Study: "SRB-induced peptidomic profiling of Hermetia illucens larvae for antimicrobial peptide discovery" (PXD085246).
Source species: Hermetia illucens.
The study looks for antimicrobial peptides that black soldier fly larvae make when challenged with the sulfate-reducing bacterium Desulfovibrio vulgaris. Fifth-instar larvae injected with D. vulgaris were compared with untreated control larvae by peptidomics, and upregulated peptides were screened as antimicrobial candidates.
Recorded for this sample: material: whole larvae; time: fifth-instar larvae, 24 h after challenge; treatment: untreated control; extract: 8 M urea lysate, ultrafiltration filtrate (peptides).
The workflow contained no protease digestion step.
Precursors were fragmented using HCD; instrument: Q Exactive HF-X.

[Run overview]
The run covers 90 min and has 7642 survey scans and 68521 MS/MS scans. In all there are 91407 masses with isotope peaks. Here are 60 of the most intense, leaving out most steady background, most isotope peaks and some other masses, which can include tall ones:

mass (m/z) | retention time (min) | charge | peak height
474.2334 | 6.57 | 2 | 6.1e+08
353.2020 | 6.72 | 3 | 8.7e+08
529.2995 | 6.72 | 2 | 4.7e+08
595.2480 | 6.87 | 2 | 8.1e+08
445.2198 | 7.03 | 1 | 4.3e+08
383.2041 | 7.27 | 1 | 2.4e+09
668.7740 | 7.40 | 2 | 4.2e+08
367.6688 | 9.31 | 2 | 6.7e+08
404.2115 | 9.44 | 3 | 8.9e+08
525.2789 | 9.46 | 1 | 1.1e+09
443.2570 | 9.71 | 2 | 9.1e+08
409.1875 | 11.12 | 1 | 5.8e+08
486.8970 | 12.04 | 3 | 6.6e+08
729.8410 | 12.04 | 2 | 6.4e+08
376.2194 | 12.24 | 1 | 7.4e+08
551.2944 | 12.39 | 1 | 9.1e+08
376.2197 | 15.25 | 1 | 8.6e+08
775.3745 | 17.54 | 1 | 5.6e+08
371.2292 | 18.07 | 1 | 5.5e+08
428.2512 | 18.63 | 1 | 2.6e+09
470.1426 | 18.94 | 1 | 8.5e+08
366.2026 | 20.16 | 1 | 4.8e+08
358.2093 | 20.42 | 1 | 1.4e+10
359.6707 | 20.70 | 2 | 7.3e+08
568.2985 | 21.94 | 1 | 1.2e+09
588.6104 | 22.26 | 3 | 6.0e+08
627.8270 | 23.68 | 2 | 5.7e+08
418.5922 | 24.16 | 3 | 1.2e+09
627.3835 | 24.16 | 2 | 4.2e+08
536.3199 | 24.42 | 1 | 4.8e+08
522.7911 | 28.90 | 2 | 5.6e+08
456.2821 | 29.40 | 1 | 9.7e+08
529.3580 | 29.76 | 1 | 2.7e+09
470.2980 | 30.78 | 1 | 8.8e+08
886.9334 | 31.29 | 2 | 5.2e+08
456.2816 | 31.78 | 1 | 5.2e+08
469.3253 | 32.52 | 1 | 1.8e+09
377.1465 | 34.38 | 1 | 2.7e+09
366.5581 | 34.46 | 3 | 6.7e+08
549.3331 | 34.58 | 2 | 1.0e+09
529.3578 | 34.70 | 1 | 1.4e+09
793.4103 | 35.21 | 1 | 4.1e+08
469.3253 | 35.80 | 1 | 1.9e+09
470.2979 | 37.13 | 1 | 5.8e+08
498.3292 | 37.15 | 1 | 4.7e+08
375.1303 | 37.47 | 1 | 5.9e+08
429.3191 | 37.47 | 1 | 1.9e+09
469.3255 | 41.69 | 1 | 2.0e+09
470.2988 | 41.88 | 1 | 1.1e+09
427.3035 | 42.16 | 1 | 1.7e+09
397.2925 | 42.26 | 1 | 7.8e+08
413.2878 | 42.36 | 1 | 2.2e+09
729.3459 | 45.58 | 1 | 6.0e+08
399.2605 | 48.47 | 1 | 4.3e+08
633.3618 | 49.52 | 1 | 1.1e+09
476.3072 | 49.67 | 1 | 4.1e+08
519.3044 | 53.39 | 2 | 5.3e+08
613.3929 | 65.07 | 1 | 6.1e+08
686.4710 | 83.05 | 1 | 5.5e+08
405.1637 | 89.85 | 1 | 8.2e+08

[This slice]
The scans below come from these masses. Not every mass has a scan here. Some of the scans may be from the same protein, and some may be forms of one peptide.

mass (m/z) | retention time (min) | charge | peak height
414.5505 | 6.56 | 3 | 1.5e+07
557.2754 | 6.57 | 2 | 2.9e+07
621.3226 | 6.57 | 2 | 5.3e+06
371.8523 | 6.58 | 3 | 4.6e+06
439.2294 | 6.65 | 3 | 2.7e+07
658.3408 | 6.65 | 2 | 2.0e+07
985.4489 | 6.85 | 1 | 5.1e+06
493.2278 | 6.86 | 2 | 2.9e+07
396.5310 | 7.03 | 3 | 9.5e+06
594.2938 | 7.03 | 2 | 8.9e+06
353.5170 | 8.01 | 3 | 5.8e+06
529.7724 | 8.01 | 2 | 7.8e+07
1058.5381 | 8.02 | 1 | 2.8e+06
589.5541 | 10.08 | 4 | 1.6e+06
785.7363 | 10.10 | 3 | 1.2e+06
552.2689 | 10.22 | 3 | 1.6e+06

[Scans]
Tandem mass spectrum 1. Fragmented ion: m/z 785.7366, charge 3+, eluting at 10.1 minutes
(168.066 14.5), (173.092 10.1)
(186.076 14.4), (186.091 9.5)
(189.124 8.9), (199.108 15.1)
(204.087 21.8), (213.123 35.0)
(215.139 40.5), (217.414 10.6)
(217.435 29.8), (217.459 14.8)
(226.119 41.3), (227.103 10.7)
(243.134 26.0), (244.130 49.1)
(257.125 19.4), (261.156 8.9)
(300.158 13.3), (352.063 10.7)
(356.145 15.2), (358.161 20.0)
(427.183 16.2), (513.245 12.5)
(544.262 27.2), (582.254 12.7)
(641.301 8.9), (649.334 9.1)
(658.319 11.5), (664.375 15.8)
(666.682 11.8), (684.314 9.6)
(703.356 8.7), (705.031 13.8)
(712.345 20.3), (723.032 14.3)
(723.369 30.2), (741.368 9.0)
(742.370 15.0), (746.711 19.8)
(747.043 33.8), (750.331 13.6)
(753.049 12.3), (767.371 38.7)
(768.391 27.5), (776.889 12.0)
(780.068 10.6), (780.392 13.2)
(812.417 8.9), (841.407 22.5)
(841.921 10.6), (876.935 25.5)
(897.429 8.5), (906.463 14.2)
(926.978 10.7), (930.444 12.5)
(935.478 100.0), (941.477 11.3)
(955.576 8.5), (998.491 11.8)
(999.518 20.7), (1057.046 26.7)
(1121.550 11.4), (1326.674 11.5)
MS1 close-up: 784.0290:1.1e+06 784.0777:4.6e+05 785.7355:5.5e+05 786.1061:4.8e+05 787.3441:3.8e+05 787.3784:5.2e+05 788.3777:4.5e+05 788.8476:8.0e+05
Suggested sequence: IEDKPEEAKEKKEEKPEEAV (confidence 99%)
Source protein: Uncharacterized protein (HERILL_LOCUS12798, A0A7R8YZB4)
Labelled peaks:
- y_2+, 189.12
- a_2+, 215.14
- b_2+, 243.13
- y_3-H2O+, 300.16
- int PEE, 356.15
- b_3+, 358.16
- int PEEA, 427.18
- y_5+, 544.26
- b_11++, 649.33
- y_17+++, 666.68
- int PEEAKE, 684.31
- y_18+++, 705.03
- b_6+, 712.35
- precursor-NH3+++, 780.07
- b_7+, 841.41
- b_15++, 906.46
- y_16-NH3++, 926.98
- y_8+, 930.44
- y_16++, 935.48
- y_17++, 999.52
- y_18++, 1057.05
- y_19++, 1121.55

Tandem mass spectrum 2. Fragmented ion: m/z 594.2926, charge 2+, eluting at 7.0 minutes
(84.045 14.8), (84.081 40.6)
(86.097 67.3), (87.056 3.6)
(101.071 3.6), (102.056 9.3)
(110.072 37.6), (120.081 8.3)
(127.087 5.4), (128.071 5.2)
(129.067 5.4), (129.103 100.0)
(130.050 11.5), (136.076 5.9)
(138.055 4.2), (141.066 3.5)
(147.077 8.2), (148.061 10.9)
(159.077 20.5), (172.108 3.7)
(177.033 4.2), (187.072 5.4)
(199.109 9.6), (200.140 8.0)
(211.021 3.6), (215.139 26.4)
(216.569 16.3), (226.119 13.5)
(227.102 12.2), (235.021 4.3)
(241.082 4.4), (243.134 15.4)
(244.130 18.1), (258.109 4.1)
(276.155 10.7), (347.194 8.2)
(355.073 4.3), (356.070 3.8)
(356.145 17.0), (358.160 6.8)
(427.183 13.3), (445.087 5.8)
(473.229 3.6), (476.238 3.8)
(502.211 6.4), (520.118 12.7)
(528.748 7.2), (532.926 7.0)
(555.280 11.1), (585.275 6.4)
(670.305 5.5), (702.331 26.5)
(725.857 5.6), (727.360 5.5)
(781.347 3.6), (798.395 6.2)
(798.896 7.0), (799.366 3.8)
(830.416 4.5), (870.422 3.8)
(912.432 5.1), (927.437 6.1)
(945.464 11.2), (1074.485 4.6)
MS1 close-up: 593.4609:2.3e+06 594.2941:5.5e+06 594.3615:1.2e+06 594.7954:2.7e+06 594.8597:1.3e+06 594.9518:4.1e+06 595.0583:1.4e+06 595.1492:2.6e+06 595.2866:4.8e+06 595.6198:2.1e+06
Against scan 1, the neutral mass is about 1167.62 Da lighter. The peaks in common include that scan's b_2+ and b_3+. Shifted by that mass, divided by the ion's charge: that scan's y_18++ to 473.23 (y_8++ here).
Suggested sequence: IEDKPEEAKE (confidence 99%)
Source protein: Uncharacterized protein (HERILL_LOCUS12798, A0A7R8YZB4)
Labelled peaks:
- immonium E-H2O, 84.05
- immonium K-NH3, 84.08
- immonium L/I, 86.10
- immonium E, 102.06
- y_1-H2O+, 130.05
- y_1+, 148.06
- a_2+, 215.14
- b_2+, 243.13
- y_2+, 276.16
- y_3+, 347.19
- int PEE, 356.15
- b_3+, 358.16
- int PEEA, 427.18
- y_8++, 473.23
- y_4+, 476.24
- y_9-H2O++, 528.75
- int PEEAK, 555.28
- y_6+, 702.33
- y_7+, 830.42
- b_8+, 912.43
- y_8-H2O+, 927.44
- y_8+, 945.46
- y_9+, 1074.49

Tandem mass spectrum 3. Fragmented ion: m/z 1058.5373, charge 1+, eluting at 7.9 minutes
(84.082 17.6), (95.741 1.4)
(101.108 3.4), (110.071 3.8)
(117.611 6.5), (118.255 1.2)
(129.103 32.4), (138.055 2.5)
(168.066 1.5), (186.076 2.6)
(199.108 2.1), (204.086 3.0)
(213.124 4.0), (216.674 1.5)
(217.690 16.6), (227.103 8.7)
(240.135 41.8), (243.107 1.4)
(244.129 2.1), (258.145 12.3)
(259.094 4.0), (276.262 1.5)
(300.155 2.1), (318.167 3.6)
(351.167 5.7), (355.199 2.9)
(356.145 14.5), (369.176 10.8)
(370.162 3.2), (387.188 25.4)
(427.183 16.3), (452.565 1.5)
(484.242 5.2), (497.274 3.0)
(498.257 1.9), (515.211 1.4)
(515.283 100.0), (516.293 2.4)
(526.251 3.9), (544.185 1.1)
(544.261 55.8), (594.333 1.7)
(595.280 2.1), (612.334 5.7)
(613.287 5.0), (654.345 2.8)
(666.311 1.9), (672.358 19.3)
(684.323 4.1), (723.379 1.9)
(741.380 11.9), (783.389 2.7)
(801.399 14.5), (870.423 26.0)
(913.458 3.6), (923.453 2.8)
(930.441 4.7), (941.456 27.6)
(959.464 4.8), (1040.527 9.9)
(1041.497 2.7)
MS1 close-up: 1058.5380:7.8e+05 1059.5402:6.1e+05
Suggested sequence: KEEKPEEAV (confidence 99%)
Source protein: Uncharacterized protein (HERILL_LOCUS12798, A0A7R8YZB4)
Labelled peaks:
- immonium K-NH3, 84.08
- a_1+, 101.11
- int PE-CO, 199.11
- int PE, 227.10
- b_2+, 258.15
- int EE, 259.09
- y_3-H2O+, 300.16
- y_3+, 318.17
- int EKP, 355.20
- int PEE, 356.15
- b_3+, 387.19
- int PEEA, 427.18
- int EEKP, 484.24
- b_4-H2O+, 497.27
- b_4-NH3+, 498.26
- b_4+, 515.28
- y_5-H2O+, 526.25
- y_5+, 544.26
- b_5+, 612.33
- y_6-H2O+, 654.35
- y_6+, 672.36
- b_6+, 741.38
- y_7-H2O+, 783.39
- y_7+, 801.40
- b_7+, 870.42
- a_8+, 913.46
- b_8-H2O+, 923.45
- y_8+, 930.44
- b_8+, 941.46
- precursor-H2O+, 1040.53

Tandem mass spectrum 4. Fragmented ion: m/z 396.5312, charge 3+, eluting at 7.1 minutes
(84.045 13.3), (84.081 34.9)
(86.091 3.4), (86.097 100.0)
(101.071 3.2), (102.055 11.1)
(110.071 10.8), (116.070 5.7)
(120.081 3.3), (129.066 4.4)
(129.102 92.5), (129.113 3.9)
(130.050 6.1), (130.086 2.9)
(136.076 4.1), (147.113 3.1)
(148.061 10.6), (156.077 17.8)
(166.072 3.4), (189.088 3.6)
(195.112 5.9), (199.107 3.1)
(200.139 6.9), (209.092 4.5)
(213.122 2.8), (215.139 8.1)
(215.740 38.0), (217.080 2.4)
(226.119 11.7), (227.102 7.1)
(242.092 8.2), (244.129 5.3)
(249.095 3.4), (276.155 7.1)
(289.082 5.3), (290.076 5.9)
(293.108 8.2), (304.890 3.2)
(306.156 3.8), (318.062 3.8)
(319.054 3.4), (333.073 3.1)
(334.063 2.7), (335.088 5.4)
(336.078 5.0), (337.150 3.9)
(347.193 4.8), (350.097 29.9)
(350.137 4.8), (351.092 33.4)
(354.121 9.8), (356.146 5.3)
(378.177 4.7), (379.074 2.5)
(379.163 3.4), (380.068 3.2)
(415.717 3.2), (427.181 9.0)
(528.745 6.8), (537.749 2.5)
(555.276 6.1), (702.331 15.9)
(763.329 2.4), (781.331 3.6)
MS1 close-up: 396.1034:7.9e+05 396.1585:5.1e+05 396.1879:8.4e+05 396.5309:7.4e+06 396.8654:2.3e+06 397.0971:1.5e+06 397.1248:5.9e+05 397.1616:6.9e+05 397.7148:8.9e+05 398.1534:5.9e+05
Same neutral mass as scan 2, in a different charge state and at about the same time. Recurring here: that scan's y_1+, y_2+, y_3+ and y_6+.
Suggested sequence: IEDKPEEAKE (confidence 99%)
Source protein: Uncharacterized protein (HERILL_LOCUS12798, A0A7R8YZB4)
Labelled peaks:
- immonium E-H2O, 84.05
- immonium K-NH3, 84.08
- immonium L/I, 86.10
- immonium E, 102.06
- y_1-H2O+, 130.05
- y_1+, 148.06
- a_2+, 215.14
- y_2+, 276.16
- y_3+, 347.19
- int PEE, 356.15
- y_7++, 415.72
- int PEEA, 427.18
- y_9-H2O++, 528.75
- y_9++, 537.75
- int PEEAK, 555.28
- y_6+, 702.33

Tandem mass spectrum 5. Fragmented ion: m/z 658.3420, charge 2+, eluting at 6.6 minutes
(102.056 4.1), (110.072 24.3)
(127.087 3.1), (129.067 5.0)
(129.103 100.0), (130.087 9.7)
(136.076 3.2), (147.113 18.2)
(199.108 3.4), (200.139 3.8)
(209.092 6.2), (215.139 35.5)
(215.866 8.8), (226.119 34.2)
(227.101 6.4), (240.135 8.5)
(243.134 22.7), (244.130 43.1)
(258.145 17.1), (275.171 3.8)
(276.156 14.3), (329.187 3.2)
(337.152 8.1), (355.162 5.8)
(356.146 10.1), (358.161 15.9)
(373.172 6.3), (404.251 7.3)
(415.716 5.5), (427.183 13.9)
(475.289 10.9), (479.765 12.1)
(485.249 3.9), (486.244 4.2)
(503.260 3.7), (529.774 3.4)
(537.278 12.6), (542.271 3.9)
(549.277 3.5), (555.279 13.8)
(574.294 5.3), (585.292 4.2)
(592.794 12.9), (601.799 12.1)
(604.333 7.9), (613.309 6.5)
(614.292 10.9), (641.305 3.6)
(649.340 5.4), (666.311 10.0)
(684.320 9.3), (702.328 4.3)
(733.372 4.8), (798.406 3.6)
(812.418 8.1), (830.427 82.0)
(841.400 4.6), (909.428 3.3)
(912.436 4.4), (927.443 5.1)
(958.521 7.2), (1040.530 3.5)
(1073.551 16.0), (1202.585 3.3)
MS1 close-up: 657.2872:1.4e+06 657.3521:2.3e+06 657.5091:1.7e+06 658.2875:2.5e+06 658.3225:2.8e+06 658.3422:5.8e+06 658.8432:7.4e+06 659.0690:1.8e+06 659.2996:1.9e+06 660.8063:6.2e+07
Against scan 4, the neutral mass is about 128.10 Da heavier. Moved by the same mass, divided by the ion's charge: that scan's y_1+ to 276.16 (y_2+ here), y_2+ to 404.25 (y_3+ here), y_3+ to 475.29 (y_4+ here), y_6+ to 830.43 (y_7+ here), y_7++ to 479.77 (y_8++ here).
Suggested sequence: IEDKPEEAKEK (confidence 99%)
Source protein: Uncharacterized protein (HERILL_LOCUS12798, A0A7R8YZB4)
Labelled peaks:
- immonium E, 102.06
- y_1-H2O+, 129.10
- y_1-NH3+, 130.09
- y_1+, 147.11
- int PE-CO, 199.11
- int AK, 200.14
- int PE-H2O, 209.09
- a_2+, 215.14
- int PE, 227.10
- b_2+, 243.13
- int DK, 244.13
- y_2-H2O+, 258.15
- y_2+, 276.16
- int EDK-H2O, 355.16
- int PEE, 356.15
- b_3+, 358.16
- int EDK, 373.17
- y_3+, 404.25
- y_7++, 415.72
- int PEEA, 427.18
- y_4+, 475.29
- y_8++, 479.77
- y_9++, 537.28
- int PEEAK, 555.28
- b_10++, 585.29
- y_10-H2O++, 592.79
- y_10++, 601.80
- y_5+, 604.33
- precursor-H2O++, 649.34
- int PEEAKE, 684.32
- y_6+, 733.37
- y_7-H2O+, 812.42
- y_7+, 830.43
- b_7+, 841.40
- b_8+, 912.44
- y_8+, 958.52
- b_9+, 1040.53
- y_9+, 1073.55
- y_10+, 1202.59

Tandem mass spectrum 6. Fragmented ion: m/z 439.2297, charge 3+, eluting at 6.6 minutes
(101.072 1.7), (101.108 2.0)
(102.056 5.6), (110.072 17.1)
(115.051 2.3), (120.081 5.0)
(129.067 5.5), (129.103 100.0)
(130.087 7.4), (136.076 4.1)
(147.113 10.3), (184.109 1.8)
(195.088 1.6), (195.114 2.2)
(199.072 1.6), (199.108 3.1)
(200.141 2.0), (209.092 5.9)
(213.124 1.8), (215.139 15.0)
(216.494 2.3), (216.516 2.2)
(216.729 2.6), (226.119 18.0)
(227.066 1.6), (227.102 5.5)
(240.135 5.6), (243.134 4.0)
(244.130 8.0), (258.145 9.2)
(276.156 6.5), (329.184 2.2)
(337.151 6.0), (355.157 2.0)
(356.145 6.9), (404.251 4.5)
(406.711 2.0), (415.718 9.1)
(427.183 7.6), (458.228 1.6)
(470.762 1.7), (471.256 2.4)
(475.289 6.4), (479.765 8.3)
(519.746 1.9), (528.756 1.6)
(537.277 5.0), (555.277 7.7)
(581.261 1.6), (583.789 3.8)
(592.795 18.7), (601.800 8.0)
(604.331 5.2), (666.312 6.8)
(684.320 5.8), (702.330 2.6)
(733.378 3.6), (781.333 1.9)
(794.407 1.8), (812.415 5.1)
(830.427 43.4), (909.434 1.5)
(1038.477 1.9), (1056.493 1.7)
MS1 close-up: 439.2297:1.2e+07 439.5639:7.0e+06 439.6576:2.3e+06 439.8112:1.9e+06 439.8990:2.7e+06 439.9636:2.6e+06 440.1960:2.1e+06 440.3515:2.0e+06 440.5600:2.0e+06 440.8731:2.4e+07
The same neutral mass as scan 5, at another charge and at about the same time. Recurring here: that scan's y_4+, y_5+, y_6+, y_7+, y_7++, y_8++, y_9++ and y_10++.
Suggested sequence: IEDKPEEAKEK (confidence 99%)
Source protein: Uncharacterized protein (HERILL_LOCUS12798, A0A7R8YZB4)
Labelled peaks:
- immonium K, 101.11
- immonium E, 102.06
- y_1-H2O+, 129.10
- y_1-NH3+, 130.09
- y_1+, 147.11
- a_2+, 215.14
- b_2+, 243.13
- y_2-H2O+, 258.15
- y_2+, 276.16
- int EAK, 329.18
- int PEE, 356.15
- y_3+, 404.25
- y_7-H2O++, 406.71
- y_7++, 415.72
- int PEEA, 427.18
- int EEAK, 458.23
- y_8-H2O++, 470.76
- y_8-NH3++, 471.26
- y_4+, 475.29
- y_8++, 479.77
- y_9++, 537.28
- int PEEAK, 555.28
- y_10-H2O++, 592.80
- y_10++, 601.80
- y_5+, 604.33
- int PEEAKE, 684.32
- y_6+, 733.38
- y_7-H2O+, 812.42
- y_7+, 830.43

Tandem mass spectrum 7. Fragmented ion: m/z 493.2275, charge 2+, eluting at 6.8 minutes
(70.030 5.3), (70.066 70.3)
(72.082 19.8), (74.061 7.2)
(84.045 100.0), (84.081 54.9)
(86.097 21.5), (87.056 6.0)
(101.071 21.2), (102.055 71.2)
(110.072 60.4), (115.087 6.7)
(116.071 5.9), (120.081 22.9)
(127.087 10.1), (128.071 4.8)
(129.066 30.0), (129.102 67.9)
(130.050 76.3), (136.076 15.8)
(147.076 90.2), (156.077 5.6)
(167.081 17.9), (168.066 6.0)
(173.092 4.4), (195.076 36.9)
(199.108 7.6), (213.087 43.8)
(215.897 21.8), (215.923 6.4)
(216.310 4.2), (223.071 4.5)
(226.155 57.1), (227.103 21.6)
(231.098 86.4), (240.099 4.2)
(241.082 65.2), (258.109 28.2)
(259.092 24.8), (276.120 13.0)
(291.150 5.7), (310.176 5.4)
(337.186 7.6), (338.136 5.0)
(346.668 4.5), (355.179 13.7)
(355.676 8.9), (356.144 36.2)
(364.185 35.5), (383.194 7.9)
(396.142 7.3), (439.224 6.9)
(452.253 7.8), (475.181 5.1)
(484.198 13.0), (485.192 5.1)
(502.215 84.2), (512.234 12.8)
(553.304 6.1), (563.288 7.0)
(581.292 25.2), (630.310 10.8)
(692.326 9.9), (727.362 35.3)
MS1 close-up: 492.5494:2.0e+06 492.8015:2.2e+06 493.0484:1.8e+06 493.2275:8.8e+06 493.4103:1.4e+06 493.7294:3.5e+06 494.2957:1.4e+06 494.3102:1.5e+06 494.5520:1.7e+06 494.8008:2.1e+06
Suggested sequence: EEPKPEEQ (confidence 98%)
Source protein: Uncharacterized protein (HERILL_LOCUS12798, A0A7R8YZB4)
Labelled peaks:
- immonium P, 70.07
- immonium E-H2O, 84.05
- immonium K-NH3, 84.08
- immonium Q, 101.07
- a_1+, 102.06
- y_1-H2O+, 129.07
- y_1-NH3+, 130.05
- y_1+, 147.08
- int EP-CO, 199.11
- int PK, 226.16
- int EP, 227.10
- a_2+, 231.10
- b_2-H2O+, 241.08
- y_2-H2O+, 258.11
- b_2+, 259.09
- y_2+, 276.12
- b_5++, 291.15
- b_3-H2O+, 338.14
- b_6-H2O++, 346.67
- y_6-H2O++, 355.18
- b_6++, 355.68
- b_3+, 356.14
- y_6++, 364.19
- int EPKP, 452.25
- y_4-NH3+, 485.19
- y_4+, 502.22
- b_5-H2O+, 563.29
- b_5+, 581.29
- y_5+, 630.31
- b_6-H2O+, 692.33
- y_6+, 727.36

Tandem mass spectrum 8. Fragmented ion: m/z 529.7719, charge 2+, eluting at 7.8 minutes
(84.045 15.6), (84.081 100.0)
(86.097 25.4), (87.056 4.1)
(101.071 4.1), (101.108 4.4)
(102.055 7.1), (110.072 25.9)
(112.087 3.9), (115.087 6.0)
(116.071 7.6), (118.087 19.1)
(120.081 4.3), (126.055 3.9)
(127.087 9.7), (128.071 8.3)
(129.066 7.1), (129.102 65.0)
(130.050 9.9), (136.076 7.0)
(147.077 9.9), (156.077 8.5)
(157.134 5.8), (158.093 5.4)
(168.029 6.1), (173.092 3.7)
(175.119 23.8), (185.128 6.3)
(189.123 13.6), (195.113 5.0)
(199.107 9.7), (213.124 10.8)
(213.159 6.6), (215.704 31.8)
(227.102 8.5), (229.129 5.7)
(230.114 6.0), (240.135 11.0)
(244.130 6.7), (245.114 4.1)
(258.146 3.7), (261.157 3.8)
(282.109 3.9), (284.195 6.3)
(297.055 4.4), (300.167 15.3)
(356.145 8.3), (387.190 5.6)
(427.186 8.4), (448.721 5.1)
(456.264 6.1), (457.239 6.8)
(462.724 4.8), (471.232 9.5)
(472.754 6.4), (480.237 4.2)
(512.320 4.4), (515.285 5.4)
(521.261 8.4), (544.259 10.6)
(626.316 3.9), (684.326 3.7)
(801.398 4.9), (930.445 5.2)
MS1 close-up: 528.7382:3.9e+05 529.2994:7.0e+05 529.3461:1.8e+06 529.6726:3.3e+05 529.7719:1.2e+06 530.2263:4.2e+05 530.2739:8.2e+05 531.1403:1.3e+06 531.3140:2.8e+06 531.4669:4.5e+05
Same neutral mass as scan 3, at another charge and at about the same time. Shared peaks include that scan's b_2+, b_3+, b_4+, y_5+, y_7+ and y_8+.
Suggested sequence: KEEKPEEAV (confidence 99%)
Source protein: Uncharacterized protein (HERILL_LOCUS12798, A0A7R8YZB4)
Labelled peaks:
- immonium E-H2O, 84.05
- immonium K-NH3, 84.08
- a_1+, 101.11
- immonium E, 102.06
- y_1+, 118.09
- y_2+, 189.12
- b_2-H2O+, 240.14
- b_2+, 258.15
- b_3+, 387.19
- b_8-NH3++, 462.72
- b_8++, 471.23
- b_4+, 515.29
- precursor-NH3++, 521.26
- y_5+, 544.26
- y_7+, 801.40
- y_8+, 930.45

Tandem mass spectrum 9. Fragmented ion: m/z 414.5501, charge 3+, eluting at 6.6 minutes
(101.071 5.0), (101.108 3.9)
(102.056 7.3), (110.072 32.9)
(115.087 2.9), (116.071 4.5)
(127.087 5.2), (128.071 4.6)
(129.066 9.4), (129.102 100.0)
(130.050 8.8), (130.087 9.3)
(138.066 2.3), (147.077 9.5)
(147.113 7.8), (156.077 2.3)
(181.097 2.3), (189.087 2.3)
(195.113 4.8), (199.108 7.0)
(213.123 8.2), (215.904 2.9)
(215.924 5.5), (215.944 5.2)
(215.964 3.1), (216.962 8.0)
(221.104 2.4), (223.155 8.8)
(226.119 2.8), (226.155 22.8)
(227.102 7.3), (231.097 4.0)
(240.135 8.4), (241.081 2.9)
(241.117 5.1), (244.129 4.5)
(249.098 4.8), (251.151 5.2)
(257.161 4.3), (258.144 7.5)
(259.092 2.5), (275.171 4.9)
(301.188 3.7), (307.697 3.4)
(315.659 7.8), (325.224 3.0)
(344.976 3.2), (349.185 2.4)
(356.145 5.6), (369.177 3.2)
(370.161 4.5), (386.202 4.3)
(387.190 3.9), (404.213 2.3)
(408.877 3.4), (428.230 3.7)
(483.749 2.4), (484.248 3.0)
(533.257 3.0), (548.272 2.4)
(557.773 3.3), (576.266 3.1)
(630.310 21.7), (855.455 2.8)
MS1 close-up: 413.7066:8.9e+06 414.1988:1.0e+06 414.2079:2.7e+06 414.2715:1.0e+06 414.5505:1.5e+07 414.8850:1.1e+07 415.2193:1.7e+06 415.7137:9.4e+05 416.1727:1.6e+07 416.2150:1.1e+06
Suggested sequence: KEEPKPEEQK (confidence 99%)
Source protein: Uncharacterized protein (HERILL_LOCUS12798, A0A7R8YZB4)
Labelled peaks:
- immonium Q, 101.07
- a_1+, 101.11
- immonium E, 102.06
- y_1-H2O+, 129.10
- y_1-NH3+, 130.09
- y_1+, 147.11
- b_2-H2O+, 240.14
- b_2-NH3+, 241.12
- y_2-H2O+, 257.16
- b_2+, 258.14
- y_2+, 275.17
- y_5++, 315.66
- int EEP, 356.15
- b_3-H2O+, 369.18
- b_3-NH3+, 370.16
- y_3-H2O+, 386.20
- b_3+, 387.19
- y_3+, 404.21
- precursor-NH3+++, 408.88
- y_7++, 428.23
- y_8-H2O++, 483.75
- b_4+, 484.25
- y_4+, 533.26
- b_9++, 548.27
- y_5+, 630.31
- y_7+, 855.46

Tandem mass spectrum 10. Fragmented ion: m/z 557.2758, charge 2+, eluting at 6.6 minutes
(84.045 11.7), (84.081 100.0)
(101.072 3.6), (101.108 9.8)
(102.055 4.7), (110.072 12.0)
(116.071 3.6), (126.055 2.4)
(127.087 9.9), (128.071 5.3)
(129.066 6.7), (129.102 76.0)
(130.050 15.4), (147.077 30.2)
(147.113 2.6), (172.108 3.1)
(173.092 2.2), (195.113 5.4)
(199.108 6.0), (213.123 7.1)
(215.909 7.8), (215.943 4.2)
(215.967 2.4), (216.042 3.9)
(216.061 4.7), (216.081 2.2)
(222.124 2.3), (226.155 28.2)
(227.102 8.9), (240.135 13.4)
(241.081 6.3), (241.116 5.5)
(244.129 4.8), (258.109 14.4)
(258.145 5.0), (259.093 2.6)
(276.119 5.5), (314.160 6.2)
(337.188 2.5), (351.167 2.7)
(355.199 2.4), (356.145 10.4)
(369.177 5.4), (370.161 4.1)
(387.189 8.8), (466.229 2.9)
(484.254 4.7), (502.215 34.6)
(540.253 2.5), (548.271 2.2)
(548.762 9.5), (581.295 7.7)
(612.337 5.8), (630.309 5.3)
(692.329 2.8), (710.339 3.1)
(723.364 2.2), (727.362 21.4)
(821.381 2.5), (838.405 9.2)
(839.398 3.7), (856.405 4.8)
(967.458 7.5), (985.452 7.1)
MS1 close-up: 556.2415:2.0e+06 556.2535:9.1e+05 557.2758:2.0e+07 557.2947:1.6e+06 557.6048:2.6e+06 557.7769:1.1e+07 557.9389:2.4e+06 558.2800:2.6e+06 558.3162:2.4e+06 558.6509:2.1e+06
Against scan 9, the neutral mass is about 128.09 Da lighter. Shared peaks include scan 9's b_2+ and b_3+. Moved by the same mass: that scan's y_2+ to 147.08 (y_1+ here), y_3+ to 276.12 (y_2+ here), y_5+ to 502.22 (y_4+ here), y_7+ to 727.36 (y_6+ here).
Suggested sequence: KEEPKPEEQ (confidence 99%)
Source protein: Uncharacterized protein (HERILL_LOCUS12798, A0A7R8YZB4)
Labelled peaks:
- immonium E-H2O, 84.05
- immonium K-NH3, 84.08
- immonium Q, 101.07
- a_1+, 101.11
- immonium E, 102.06
- y_1-H2O+, 129.07
- y_1-NH3+, 130.05
- y_1+, 147.08
- b_2-H2O+, 240.14
- b_2-NH3+, 241.12
- y_2-H2O+, 258.11
- b_2+, 258.15
- y_2-NH3+, 259.09
- y_2+, 276.12
- b_6++, 355.20
- int EEP, 356.15
- b_3-H2O+, 369.18
- b_3-NH3+, 370.16
- b_3+, 387.19
- b_4-H2O+, 466.23
- y_4+, 502.22
- precursor-H2O++, 548.27
- precursor-NH3++, 548.76
- int PKPEE, 581.30
- b_5+, 612.34
- y_5+, 630.31
- y_6-NH3+, 710.34
- y_6+, 727.36
- y_7+, 856.41
- y_8+, 985.45

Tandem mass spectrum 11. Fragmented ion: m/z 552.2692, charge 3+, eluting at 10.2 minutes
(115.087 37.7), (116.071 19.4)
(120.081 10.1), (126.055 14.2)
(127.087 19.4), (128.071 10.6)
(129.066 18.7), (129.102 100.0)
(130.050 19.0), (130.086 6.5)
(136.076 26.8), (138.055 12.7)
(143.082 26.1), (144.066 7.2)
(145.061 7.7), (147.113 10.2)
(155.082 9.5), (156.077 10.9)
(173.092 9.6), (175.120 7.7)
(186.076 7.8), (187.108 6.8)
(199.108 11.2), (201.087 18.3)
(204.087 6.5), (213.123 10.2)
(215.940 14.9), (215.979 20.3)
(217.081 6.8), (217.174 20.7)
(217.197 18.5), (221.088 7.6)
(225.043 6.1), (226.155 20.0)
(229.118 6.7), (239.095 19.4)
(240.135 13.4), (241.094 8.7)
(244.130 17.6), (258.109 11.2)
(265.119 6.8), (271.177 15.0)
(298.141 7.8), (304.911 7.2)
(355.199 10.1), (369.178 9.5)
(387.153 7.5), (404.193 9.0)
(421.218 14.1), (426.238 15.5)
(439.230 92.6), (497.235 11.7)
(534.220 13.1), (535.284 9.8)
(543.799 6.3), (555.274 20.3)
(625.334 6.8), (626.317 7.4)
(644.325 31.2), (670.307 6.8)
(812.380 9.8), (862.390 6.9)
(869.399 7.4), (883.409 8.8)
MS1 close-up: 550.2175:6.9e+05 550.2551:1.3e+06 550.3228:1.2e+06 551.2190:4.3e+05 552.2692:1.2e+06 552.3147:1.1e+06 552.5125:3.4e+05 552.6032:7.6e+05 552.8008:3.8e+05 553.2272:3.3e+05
Suggested sequence: AADEKPAEAQPKEAEA (confidence 90%)
Source protein: Uncharacterized protein (HERILL_LOCUS12798, A0A7R8YZB4)
Labelled peaks:
- a_2+, 115.09
- b_2+, 143.08
- y_2-H2O+, 201.09
- b_3+, 258.11
- b_6-NH3++, 298.14
- b_4+, 387.15
- b_5-H2O+, 497.24
- y_6-H2O+, 626.32
- y_6+, 644.33
- b_8+, 812.38
- b_9+, 883.41

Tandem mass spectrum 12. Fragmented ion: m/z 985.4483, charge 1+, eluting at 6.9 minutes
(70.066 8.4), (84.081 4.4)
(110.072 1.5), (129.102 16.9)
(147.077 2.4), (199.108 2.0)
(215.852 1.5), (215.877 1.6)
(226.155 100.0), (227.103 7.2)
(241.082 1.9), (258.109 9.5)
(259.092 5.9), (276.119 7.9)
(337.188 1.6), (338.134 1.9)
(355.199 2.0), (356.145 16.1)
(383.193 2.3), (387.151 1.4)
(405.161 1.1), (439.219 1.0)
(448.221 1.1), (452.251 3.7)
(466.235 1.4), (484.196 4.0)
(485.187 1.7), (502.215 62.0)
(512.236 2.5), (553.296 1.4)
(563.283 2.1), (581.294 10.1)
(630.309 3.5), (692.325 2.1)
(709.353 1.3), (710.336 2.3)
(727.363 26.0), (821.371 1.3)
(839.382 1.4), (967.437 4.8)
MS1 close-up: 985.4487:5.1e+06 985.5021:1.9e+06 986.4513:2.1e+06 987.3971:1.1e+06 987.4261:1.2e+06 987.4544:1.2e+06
The same neutral mass as scan 7, in a different charge state and at about the same time. Recurring here: that scan's b_2+, b_3+, b_5+, y_1+, y_2+, y_4+, y_5+ and y_6+.
Suggested sequence: EEPKPEEQ (confidence 99%)
Source protein: Uncharacterized protein (HERILL_LOCUS12798, A0A7R8YZB4)
Labelled peaks:
- immonium P, 70.07
- immonium K-NH3, 84.08
- y_1+, 147.08
- int EP-CO, 199.11
- int PK, 226.16
- int EP, 227.10
- y_2-H2O+, 258.11
- b_2+, 259.09
- y_2+, 276.12
- int EPK-H2O, 337.19
- int EPK, 355.20
- b_3+, 356.15
- y_3-H2O+, 387.15
- y_3+, 405.16
- int EPKP, 452.25
- b_4-H2O+, 466.24
- y_4-NH3+, 485.19
- y_4+, 502.22
- a_5+, 553.30
- b_5-H2O+, 563.28
- b_5+, 581.29
- y_5+, 630.31
- b_6-H2O+, 692.33
- y_6-H2O+, 709.35
- b_6+, 710.34
- y_6+, 727.36
- b_7-H2O+, 821.37
- b_7+, 839.38
- precursor-H2O+, 967.44

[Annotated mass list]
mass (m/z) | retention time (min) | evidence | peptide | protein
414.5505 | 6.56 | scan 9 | KEEPKPEEQK | Uncharacterized protein (A0A7R8YZB4)
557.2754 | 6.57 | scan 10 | KEEPKPEEQ | Uncharacterized protein (A0A7R8YZB4)
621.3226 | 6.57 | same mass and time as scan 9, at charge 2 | KEEPKPEEQK | Uncharacterized protein (A0A7R8YZB4)
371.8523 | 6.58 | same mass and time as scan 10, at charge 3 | KEEPKPEEQ | Uncharacterized protein (A0A7R8YZB4)
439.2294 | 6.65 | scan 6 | IEDKPEEAKEK | Uncharacterized protein (A0A7R8YZB4)
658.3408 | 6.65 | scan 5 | IEDKPEEAKEK | Uncharacterized protein (A0A7R8YZB4)
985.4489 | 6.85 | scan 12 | EEPKPEEQ | Uncharacterized protein (A0A7R8YZB4)
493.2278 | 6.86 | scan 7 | EEPKPEEQ | Uncharacterized protein (A0A7R8YZB4)
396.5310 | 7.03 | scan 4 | IEDKPEEAKE | Uncharacterized protein (A0A7R8YZB4)
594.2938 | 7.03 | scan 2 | IEDKPEEAKE | Uncharacterized protein (A0A7R8YZB4)
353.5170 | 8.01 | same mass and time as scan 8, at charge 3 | KEEKPEEAV | Uncharacterized protein (A0A7R8YZB4)
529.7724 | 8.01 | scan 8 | KEEKPEEAV | Uncharacterized protein (A0A7R8YZB4)
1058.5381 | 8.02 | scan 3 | KEEKPEEAV | Uncharacterized protein (A0A7R8YZB4)
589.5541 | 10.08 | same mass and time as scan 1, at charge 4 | IEDKPEEAKEKKEEKPEEAV | Uncharacterized protein (A0A7R8YZB4)
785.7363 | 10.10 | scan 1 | IEDKPEEAKEKKEEKPEEAV | Uncharacterized protein (A0A7R8YZB4)
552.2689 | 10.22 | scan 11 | AADEKPAEAQPKEAEA | Uncharacterized protein (A0A7R8YZB4)

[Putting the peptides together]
- Scans 1, 2, 3, 4, 5, 6, 7, 8, 9, 10, 11 and 12: 8 peptides of Uncharacterized protein (HERILL_LOCUS12798, A0A7R8YZB4). These scans cover residues 158-167, 172-187 and 205-224 of its 382 residues.